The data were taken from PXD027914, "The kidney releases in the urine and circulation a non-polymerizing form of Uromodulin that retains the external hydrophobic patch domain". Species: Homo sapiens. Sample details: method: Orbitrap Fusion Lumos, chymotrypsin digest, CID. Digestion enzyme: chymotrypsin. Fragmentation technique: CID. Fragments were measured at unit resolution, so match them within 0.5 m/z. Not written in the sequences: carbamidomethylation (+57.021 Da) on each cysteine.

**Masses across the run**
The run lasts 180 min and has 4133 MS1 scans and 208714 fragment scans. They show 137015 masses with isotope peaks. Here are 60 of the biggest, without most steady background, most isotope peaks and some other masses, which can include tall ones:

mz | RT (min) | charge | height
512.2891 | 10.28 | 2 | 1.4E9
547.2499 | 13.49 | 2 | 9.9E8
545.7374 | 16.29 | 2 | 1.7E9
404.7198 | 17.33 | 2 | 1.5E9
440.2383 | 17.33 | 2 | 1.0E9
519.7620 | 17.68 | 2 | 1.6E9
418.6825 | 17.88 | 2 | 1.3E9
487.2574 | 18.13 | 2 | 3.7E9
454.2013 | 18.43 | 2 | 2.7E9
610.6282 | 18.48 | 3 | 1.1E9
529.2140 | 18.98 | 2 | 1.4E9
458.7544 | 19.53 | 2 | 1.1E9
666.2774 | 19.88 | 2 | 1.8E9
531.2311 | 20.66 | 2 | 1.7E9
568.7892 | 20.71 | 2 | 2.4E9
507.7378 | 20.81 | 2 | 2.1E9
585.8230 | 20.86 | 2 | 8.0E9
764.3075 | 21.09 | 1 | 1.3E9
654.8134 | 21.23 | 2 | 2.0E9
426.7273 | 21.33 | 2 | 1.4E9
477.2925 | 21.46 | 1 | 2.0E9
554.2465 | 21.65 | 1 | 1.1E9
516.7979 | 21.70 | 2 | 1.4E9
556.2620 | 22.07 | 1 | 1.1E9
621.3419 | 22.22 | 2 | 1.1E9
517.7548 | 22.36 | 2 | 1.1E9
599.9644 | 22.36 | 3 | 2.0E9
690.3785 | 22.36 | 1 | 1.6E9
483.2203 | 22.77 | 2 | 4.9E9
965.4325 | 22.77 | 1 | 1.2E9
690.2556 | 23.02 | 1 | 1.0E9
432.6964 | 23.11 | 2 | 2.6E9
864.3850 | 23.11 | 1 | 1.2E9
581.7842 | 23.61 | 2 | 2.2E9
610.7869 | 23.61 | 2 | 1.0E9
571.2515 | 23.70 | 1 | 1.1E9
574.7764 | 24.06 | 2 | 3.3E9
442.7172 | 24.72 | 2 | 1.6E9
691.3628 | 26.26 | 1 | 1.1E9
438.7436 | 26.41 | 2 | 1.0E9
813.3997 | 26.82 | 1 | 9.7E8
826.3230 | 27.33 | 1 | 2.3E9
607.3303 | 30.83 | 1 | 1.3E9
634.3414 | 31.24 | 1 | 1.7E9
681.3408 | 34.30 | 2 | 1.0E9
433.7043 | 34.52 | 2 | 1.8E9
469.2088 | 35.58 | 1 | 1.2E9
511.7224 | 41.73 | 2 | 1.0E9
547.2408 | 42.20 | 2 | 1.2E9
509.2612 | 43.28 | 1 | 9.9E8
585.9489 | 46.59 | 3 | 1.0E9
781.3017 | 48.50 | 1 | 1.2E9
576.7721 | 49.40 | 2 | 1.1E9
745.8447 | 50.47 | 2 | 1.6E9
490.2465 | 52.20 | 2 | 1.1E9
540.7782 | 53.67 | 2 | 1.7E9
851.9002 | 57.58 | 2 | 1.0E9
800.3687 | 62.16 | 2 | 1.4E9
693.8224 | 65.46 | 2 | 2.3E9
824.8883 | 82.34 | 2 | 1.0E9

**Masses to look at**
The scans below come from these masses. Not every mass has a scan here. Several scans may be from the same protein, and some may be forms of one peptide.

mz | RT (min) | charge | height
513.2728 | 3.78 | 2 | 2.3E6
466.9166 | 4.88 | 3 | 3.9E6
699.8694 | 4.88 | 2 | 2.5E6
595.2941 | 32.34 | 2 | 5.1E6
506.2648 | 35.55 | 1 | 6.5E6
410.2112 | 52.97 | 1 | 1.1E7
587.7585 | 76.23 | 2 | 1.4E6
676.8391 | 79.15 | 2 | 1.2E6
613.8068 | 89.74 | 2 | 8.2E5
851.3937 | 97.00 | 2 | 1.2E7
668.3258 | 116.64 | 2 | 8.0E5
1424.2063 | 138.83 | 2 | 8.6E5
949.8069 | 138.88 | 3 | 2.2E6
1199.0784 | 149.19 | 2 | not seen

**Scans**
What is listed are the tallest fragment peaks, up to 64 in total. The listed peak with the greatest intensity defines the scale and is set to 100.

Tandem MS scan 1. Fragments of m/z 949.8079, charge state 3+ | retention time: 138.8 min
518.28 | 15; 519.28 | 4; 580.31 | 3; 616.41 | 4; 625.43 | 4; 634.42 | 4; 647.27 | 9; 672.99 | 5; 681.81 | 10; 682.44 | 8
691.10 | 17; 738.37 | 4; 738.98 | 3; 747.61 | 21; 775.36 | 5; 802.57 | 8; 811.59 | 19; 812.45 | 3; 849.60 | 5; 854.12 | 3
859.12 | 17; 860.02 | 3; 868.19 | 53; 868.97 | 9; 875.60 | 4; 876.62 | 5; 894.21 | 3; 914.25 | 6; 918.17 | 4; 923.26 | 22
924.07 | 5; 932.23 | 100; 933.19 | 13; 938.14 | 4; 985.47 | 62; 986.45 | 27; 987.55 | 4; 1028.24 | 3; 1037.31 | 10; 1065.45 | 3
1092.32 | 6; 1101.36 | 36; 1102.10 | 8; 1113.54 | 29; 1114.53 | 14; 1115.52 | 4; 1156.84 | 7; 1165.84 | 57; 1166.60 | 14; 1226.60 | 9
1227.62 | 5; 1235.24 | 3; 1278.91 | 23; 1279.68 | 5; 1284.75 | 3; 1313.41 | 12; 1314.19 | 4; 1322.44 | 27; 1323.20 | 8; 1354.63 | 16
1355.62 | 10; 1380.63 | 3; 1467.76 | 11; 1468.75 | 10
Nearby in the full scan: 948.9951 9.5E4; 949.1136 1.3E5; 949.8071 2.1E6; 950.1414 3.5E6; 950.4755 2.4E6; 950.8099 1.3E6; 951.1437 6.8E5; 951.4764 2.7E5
Fragment assignments: y4 518.28, y4 iso1 519.28, b5 580.31, b12^2 634.42, y5 647.27, b13-18^2 681.81, b13^2 691.10, b14-18^2 738.37, b14^2 747.61, y6 775.36, b15^2 811.59, b16-18^2 859.12, b16^2 868.19, b17-18^2 923.26, b17^2 932.23, y8 985.47, y8 iso1 986.45, b19^2 1037.31, b10 1065.45, b20^2 1101.36, y9 1113.54, y9 iso1 1114.53, b21^2 1165.84, y10 1226.60, y10 iso1 1227.62, b23^2 1278.91, b24-18^2 1313.41, b24^2 1322.44, y11 1354.63, y11 iso1 1355.62, b13 1380.63, y12 1467.76, y12 iso1 1468.75
Best hit: THVLEGPDTN[Deamidated]TTIIQLQPLQEPESW, probability 0.95

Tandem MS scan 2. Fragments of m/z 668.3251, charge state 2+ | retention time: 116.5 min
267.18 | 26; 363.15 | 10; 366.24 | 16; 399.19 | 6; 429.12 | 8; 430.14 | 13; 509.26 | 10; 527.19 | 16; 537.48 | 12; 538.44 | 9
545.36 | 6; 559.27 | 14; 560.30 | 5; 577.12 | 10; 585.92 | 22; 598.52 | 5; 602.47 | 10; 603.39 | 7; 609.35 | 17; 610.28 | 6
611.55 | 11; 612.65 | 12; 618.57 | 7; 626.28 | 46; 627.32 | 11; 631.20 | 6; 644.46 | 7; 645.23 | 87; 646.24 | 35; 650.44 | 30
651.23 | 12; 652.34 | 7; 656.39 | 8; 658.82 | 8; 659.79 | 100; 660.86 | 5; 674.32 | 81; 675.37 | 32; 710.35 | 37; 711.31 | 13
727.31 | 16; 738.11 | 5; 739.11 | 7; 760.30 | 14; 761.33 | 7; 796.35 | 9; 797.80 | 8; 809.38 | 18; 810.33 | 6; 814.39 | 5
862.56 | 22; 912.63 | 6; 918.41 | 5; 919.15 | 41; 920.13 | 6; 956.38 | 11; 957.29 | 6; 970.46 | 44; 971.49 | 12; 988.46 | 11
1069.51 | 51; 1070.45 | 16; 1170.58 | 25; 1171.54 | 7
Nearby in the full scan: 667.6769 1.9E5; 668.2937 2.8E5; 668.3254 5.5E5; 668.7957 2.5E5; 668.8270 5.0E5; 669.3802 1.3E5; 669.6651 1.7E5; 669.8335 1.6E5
Fragment assignments: y2 267.18, y3 366.24, b4 399.19, b5-18 509.26, b5 527.19, y6 609.35, y6 iso1 610.28, b6 626.28, b6 iso1 627.32, prec-18^2 659.79, y7 710.35, y7 iso1 711.31, b7 727.31, b8-18 796.35, y8 809.38, y8 iso1 810.33, b8 814.39, b10 970.46, b10 iso1 971.49, b11 1069.51, b11 iso1 1070.45, b12 1170.58, b12 iso1 1171.54
Best hit: [Gln->pyro-Glu]-QADTQVTSGVVTF, probability 0.99

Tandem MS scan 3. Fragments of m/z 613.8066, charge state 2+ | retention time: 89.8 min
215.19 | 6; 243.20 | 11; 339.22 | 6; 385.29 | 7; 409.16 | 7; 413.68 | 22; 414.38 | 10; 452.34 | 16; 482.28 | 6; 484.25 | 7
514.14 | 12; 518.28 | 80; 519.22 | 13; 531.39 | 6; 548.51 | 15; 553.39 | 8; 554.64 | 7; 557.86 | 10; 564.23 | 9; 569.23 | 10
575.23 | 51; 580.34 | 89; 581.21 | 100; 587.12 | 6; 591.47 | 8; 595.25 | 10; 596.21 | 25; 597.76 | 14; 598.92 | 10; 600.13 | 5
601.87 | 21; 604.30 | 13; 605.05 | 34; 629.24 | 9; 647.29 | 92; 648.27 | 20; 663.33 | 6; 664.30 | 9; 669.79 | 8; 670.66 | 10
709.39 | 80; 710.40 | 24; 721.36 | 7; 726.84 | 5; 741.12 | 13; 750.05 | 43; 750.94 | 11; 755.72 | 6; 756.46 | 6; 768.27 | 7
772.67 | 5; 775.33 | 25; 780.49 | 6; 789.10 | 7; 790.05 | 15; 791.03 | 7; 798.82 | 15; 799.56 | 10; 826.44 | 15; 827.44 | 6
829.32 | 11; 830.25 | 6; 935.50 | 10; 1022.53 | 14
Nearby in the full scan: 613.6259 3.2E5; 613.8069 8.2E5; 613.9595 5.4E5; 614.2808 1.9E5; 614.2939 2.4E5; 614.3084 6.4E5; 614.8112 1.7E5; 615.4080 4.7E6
Relative to scan 1, this peptide measures about 1620.80 Da lighter. The peaks in common include scan 1's y4, y5 and y6.
Fragment assignments: b3 339.22, b4 452.34, y4 518.28, y4 iso1 519.22, b5 580.34, prec-18^2 605.05, y5-18 629.24, y5 647.29, y5 iso1 648.27, b6 709.39, b6 iso1 710.40, y6 775.33, b8 935.50, b9 1022.53
Best hit: LQPLQEPESW, probability 0.99

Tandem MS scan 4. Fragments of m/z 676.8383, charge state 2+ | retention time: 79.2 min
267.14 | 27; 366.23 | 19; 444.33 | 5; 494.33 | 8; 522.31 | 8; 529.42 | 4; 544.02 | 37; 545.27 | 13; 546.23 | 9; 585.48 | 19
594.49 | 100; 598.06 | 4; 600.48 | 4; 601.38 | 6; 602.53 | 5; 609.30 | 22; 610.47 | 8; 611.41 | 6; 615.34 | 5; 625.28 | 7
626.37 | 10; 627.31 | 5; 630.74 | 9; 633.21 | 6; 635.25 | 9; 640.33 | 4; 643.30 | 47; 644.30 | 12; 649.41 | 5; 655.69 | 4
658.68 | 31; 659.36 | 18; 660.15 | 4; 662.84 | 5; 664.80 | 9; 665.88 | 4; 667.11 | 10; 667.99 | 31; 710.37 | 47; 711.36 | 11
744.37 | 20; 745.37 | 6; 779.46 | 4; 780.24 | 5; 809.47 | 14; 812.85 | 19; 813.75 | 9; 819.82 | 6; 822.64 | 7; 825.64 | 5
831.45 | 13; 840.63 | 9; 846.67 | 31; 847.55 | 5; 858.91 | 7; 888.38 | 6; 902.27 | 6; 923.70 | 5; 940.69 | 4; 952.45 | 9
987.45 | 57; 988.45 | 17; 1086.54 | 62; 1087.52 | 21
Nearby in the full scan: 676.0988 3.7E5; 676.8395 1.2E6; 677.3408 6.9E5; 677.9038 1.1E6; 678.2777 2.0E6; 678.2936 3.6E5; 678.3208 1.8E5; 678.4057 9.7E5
Against scan 2, this peptide measures about 17.03 Da heavier. Recurring here: scan 2's y2, y3, y6, y7 and y8. Moved by the same mass: scan 2's b6 to 643.30, b7 to 744.37, b8 to 831.45, b10 to 987.45, b11 to 1086.54.
Fragment assignments: y2 267.14, y3 366.23, y5 522.31, y6 609.30, y6 iso1 610.47, a6 615.34, b6-18 625.28, b6-17 626.37, b6-17 iso1 627.31, b6 643.30, b6 iso1 644.30, prec-18^2 667.99, y7 710.37, y7 iso1 711.36, b7 744.37, b7 iso1 745.37, y8 809.47, b8 831.45, b9 888.38, b10 987.45, b10 iso1 988.45, b11 1086.54, b11 iso1 1087.52
Best hit: QADTQVTSGVVTF, probability 0.98

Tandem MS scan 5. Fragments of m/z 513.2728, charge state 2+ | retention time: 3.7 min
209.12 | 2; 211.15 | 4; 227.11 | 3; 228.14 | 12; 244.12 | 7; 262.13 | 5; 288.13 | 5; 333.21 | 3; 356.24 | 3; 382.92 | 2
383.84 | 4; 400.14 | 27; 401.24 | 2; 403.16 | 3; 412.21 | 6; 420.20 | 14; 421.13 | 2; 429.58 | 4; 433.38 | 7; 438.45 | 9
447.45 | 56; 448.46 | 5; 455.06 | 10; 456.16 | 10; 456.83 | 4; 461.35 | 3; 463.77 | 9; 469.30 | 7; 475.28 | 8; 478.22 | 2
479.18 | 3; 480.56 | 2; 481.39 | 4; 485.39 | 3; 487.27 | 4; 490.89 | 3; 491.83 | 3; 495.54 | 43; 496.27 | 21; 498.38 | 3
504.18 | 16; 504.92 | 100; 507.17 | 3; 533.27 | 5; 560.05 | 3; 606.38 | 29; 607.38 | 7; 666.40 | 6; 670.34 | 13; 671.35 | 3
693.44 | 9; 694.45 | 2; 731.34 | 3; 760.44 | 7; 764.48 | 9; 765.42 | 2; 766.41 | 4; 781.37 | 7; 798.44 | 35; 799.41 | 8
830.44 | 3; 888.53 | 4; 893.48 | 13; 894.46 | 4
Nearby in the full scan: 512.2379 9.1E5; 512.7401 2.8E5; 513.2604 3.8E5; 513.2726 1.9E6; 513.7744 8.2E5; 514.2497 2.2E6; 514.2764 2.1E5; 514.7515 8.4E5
Fragment assignments: b2-17 211.15, b2 228.14, y2-18 244.12, y2 262.13, y3 333.21, b3 356.24, y4-17 403.16, y4 420.20, y4 iso1 421.13, b8^2 447.45, y8^2 463.77, b4-18 475.28, prec-18^2 504.18, y5 533.27, b5 606.38, b5 iso1 607.38, y6 670.34, y6 iso1 671.35, b6 693.44, b6 iso1 694.45, b7 764.48, b7 iso1 765.42, y7-17 781.37, y7 798.44, y7 iso1 799.41, b8 893.48, b8 iso1 894.46
Best hit: VQKHISAEN, probability 0.99

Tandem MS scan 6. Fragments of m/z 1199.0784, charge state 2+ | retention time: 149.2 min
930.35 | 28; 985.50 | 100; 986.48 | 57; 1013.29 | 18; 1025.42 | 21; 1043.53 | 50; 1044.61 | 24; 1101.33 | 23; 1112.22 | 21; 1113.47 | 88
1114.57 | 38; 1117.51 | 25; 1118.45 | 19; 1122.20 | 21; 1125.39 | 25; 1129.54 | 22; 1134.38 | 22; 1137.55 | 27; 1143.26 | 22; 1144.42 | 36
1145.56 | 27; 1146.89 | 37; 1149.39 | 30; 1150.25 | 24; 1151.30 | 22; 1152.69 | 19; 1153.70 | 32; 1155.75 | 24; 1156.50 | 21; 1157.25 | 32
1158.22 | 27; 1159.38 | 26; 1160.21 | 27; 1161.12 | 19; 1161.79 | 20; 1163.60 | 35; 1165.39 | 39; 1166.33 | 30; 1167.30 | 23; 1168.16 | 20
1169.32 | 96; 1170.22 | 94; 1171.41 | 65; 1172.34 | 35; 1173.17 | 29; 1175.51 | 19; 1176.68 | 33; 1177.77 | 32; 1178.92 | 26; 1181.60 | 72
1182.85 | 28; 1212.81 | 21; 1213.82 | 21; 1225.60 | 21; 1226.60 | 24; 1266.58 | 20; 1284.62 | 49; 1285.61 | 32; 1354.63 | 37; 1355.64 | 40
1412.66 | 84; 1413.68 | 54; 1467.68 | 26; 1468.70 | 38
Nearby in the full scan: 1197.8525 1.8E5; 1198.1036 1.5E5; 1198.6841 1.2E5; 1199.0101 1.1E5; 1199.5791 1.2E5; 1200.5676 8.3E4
Compared with scan 1, the neutral mass is about 450.26 Da lighter. Recurring here: scan 1's y8, y9, y10, y11 and y12. Shifted by that mass: that scan's b13 to 930.35 (b9 here).
Fragment assignments: b9 930.35, y8 985.50, y8 iso1 986.48, b10-18 1025.42, b10 1043.53, b10 iso1 1044.61, y9 1113.47, y9 iso1 1114.57, y10 1226.60, b12-18 1266.58, b12 1284.62, b12 iso1 1285.61, y11 1354.63, b13 1412.66, b13 iso1 1413.68, y12 1467.68
Best hit: EGPDTN[Deamidated]TTIIQLQPLQEPESW, probability 0.80

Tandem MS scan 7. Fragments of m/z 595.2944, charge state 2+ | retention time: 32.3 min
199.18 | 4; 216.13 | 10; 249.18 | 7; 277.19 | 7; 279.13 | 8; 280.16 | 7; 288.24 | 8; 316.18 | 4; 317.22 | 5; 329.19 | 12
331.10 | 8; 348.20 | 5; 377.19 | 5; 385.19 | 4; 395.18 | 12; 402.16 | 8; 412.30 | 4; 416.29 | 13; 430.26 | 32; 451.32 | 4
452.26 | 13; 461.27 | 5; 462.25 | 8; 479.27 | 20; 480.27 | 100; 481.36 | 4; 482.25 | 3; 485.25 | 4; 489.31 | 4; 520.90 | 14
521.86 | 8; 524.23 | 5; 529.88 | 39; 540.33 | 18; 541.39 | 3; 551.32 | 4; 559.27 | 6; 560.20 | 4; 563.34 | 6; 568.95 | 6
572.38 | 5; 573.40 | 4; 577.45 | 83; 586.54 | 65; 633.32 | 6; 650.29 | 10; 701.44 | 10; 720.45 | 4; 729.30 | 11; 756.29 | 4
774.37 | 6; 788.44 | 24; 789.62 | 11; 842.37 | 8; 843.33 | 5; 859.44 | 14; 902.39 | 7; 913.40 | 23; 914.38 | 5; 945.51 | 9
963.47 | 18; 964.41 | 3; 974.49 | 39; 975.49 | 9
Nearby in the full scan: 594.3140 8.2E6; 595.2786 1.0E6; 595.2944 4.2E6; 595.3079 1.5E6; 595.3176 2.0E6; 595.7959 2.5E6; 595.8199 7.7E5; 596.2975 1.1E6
Fragment assignments: b2-17 199.18, b2 216.13, y2 288.24, b3 331.10, b4-17 385.19, b4 402.16, y3 416.29, y8^2 430.26, a5 461.27, b5 489.31, b10^2 529.88, a7 633.32, y6 701.44, b8-18 756.29, b8 774.37, y7 788.44, y7 iso1 789.62, y8-17 842.37, y8-17 iso1 843.33, y8 859.44, b9 902.39, y9 974.49, y9 iso1 975.49
Best hit: SQDASDGLQRL, probability 0.99

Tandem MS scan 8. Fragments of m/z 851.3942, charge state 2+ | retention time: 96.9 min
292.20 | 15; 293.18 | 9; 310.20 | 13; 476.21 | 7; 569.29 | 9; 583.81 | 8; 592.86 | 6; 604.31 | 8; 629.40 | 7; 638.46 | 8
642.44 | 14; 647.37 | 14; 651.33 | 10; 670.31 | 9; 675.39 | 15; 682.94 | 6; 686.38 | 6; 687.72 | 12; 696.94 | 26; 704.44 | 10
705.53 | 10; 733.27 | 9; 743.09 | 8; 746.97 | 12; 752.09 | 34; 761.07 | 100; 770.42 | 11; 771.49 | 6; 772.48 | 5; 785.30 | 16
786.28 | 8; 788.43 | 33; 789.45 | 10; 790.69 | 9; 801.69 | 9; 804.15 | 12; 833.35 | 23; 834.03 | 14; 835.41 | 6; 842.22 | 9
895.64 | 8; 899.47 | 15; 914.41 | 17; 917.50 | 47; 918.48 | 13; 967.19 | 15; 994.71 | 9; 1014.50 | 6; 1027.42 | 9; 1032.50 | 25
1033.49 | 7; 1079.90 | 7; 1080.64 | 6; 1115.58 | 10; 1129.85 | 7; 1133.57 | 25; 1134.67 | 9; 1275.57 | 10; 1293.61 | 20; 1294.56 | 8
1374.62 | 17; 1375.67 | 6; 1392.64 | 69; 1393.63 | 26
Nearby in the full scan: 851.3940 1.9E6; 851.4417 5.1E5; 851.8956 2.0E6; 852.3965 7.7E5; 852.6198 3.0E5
Fragment assignments: y2-18 292.20, y2 310.20, y4 569.29, a5 647.37, y5 670.31, b5 675.39, b11^2 696.94, b12-18^2 752.09, b12^2 761.07, b6-18 770.42, y6 785.30, y6 iso1 786.28, b6 788.43, b6 iso1 789.45, prec-18^2 842.22, b7-18 899.47, y7 914.41, b7 917.50, b7 iso1 918.48, b8-18 1014.50, y8 1027.42, b8 1032.50, b8 iso1 1033.49, b9-18 1115.58, b9 1133.57, b9 iso1 1134.67, b10-18 1275.57, b10 1293.61, b10 iso1 1294.56, b11-18 1374.62, b11 1392.64, b11 iso1 1393.63
Best hit: ELREFLEDTCVQY, probability 0.99

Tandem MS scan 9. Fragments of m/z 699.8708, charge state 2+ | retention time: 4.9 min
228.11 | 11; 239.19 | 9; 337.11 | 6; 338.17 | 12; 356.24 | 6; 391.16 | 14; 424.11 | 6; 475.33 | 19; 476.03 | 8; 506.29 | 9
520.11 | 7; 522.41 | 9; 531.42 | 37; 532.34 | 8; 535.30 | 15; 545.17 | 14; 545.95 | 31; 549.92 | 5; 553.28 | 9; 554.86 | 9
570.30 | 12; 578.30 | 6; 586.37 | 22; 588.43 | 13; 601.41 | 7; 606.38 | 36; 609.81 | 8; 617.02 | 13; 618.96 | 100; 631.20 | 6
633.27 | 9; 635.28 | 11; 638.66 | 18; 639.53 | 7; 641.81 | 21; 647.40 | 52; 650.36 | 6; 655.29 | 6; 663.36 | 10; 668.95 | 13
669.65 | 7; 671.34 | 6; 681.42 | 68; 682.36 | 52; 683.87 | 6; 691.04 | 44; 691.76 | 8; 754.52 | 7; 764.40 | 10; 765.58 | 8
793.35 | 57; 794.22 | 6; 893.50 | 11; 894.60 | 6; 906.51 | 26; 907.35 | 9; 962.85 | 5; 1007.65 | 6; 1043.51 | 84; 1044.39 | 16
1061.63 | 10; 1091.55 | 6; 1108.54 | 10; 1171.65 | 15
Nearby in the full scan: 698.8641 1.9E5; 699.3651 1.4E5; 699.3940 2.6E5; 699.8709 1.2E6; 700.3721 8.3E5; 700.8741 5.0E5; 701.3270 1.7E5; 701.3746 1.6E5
Against scan 5, this peptide measures about 373.20 Da heavier. The peaks in common include that scan's b2, b3, b5, b7 and b8. Moved by the same mass: scan 5's y2 to 635.28 (y6 here), y4 to 793.35 (y8 here), y5 to 906.51 (y9 here), y6 to 1043.51 (y10 here), y7 to 1171.65 (y11 here).
Fragment assignments: b2 228.11, b3-18 338.17, b3 356.24, b4-18 475.33, y5 506.29, y10^2 522.41, b10^2 554.86, a5 578.30, y11^2 586.37, b5-18 588.43, b5 606.38, b11^2 618.96, y6 635.28, b12^2 647.40, y12^2 650.36, prec-18^2 691.04, b7 764.40, y8 793.35, y8 iso1 794.22, b8 893.50, b8 iso1 894.60, y9 906.51, y9 iso1 907.35, b9 1007.65, y10 1043.51, y10 iso1 1044.39, b10-17 1091.55, b10 1108.54, y11 1171.65
Best hit: VQKHISAENTKGS, probability 0.99

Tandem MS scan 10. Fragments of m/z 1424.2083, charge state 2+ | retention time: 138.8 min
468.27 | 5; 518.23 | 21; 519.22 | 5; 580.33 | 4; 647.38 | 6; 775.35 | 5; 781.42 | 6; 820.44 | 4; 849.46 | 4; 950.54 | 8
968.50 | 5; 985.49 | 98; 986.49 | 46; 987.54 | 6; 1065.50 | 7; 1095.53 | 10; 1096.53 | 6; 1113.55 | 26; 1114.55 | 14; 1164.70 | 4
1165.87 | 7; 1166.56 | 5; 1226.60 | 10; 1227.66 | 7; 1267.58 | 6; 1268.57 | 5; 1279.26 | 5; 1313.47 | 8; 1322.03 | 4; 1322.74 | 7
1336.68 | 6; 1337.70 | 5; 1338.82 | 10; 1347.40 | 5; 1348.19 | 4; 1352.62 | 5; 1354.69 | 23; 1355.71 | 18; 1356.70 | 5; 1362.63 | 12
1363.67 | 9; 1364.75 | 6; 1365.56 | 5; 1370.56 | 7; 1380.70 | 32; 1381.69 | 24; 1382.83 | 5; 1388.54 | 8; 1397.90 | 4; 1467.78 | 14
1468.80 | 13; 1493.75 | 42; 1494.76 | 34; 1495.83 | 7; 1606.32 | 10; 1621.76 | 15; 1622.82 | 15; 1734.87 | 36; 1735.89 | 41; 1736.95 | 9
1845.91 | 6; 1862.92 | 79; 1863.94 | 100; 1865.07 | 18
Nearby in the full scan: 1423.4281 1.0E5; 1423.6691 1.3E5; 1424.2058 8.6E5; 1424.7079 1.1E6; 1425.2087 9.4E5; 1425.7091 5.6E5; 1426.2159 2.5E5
Same neutral mass as scan 1, in a different charge state and at about the same time. Recurring here: that scan's y4, y5, y6, y8, y9, y10, y11 and y12.
Fragment assignments: y4 518.23, y4 iso1 519.22, b5 580.33, y5 647.38, y6 775.35, b8 849.46, b9 950.54, y8-17 968.50, y8 985.49, y8 iso1 986.49, b10 1065.50, y9-18 1095.53, y9 1113.55, y9 iso1 1114.55, b11 1166.56, y10 1226.60, y10 iso1 1227.66, b12 1267.58, b12 iso1 1268.57, y11-18 1336.68, a13 1352.62, y11 1354.69, y11 iso1 1355.71, b13-18 1362.63, b13 1380.70, b13 iso1 1381.69, y12 1467.78, y12 iso1 1468.80, b14 1493.75, b14 iso1 1494.76, b15 1621.76, b15 iso1 1622.82, b16 1734.87, b16 iso1 1735.89, b17-17 1845.91, b17 1862.92, b17 iso1 1863.94
Best hit: THVLEGPDTN[Deamidated]TTIIQLQPLQEPESW, probability 0.98

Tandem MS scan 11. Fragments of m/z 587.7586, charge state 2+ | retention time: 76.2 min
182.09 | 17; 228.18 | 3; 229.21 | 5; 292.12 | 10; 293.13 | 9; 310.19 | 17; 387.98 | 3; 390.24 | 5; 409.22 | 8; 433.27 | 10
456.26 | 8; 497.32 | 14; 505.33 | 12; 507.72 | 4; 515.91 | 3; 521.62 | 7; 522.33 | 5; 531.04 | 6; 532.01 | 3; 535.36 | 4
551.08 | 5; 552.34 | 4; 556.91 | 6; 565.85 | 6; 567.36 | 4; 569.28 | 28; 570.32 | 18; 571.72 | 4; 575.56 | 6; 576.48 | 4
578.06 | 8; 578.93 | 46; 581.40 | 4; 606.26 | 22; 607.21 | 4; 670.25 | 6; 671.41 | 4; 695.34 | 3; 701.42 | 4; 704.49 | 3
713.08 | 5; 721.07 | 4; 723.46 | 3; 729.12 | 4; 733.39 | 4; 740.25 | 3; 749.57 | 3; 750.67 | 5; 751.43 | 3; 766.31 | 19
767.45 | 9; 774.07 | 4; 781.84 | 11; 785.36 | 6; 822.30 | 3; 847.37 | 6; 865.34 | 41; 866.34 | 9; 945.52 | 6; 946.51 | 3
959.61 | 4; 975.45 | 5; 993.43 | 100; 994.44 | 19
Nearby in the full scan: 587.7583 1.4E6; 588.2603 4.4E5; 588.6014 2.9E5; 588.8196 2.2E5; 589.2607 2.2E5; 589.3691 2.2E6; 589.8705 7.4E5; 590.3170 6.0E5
Compared with scan 8, the neutral mass is about 527.27 Da lighter. Shared peaks include scan 8's y2, y4, y5 and y6. Moved by the same mass: that scan's b7 to 390.24 (b3 here), b8 to 505.33 (b4 here), b9 to 606.26 (b5 here), b10 to 766.31 (b6 here), b11 to 865.34 (b7 here).
Fragment assignments: y1 182.09, y2-18 292.12, y2 310.19, b3 390.24, y3 409.22, b4 505.33, y4 569.28, prec-18^2 578.93, b5 606.26, b5 iso1 607.21, y5 670.25, b6 766.31, b6 iso1 767.45, y6 785.36, b7-18 847.37, b7 865.34, b7 iso1 866.34, b8-18 975.45, b8 993.43, b8 iso1 994.44
Best hit: FLEDTCVQY, probability 0.99

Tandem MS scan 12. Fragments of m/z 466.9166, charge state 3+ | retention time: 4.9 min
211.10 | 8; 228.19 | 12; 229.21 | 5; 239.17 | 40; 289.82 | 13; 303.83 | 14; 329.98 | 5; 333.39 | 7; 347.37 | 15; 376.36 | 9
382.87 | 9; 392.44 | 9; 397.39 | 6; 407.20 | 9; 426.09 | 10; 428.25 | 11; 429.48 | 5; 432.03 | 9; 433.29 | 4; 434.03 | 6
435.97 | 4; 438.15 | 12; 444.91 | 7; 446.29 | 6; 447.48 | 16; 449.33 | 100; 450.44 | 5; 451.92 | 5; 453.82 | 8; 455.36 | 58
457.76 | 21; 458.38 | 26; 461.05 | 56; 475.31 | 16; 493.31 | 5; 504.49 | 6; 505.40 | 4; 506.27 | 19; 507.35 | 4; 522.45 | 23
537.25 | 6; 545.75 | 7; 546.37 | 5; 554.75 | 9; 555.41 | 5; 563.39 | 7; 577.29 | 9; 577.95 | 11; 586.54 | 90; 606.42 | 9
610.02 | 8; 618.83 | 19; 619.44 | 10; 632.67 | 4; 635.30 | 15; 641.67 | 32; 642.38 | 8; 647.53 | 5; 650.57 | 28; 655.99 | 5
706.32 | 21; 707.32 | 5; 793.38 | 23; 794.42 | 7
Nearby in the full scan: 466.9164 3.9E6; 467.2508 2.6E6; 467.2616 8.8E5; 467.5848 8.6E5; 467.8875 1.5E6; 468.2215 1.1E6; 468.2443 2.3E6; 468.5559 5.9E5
Same neutral mass as scan 9, at another charge and at about the same time. Shared peaks include scan 9's b11^2, b12^2, y5, y6, y8, y10^2, y11^2 and y12^2.
Fragment assignments: b2-17 211.10, b2 228.19, b5^2 303.83, b6^2 347.37, b7^2 382.87, y8^2 397.39, b8^2 447.48, y9^2 453.82, prec-18^3 461.05, b4-18 475.31, b4 493.31, y5 506.27, y5 iso1 507.35, y10^2 522.45, b10^2 554.75, y11^2 586.54, b5 606.42, b11^2 618.83, y6 635.30, b12^2 647.53, y12^2 650.57, y7 706.32, y7 iso1 707.32, y8 793.38, y8 iso1 794.42
Best hit: VQKHISAENTKGS, probability 0.99

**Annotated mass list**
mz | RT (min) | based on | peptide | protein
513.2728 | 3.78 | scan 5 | VQKHISAEN | PROCR
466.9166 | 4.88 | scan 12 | VQKHISAENTKGS | PROCR
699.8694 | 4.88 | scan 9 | VQKHISAENTKGS | PROCR
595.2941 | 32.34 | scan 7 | SQDASDGLQRL | PROCR
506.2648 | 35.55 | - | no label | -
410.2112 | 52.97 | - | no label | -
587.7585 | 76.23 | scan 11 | FLEDTCVQY | PROCR
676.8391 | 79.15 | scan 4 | QADTQVTSGVVTF | PROCR
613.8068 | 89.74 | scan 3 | LQPLQEPESW | PROCR
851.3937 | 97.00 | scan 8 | ELREFLEDTCVQY | PROCR
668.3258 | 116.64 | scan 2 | [Gln->pyro-Glu]-QADTQVTSGVVTF | PROCR
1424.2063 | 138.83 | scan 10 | THVLEGPDTN[Deamidated]TTIIQLQPLQEPESW | PROCR
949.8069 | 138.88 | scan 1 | THVLEGPDTN[Deamidated]TTIIQLQPLQEPESW | PROCR
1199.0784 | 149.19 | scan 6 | EGPDTN[Deamidated]TTIIQLQPLQEPESW (uncertain) | PROCR, if the peptide is right

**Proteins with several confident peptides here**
- Scans 1, 2, 3, 4, 5, 7, 8, 9, 10, 11 and 12: 8 peptides of Endothelial protein C receptor (PROCR, Q9UNN8). These scans cover residues 18-28, 55-79, 151-163 and 177-202 of its 238 residues. Scan 6 may belong here too.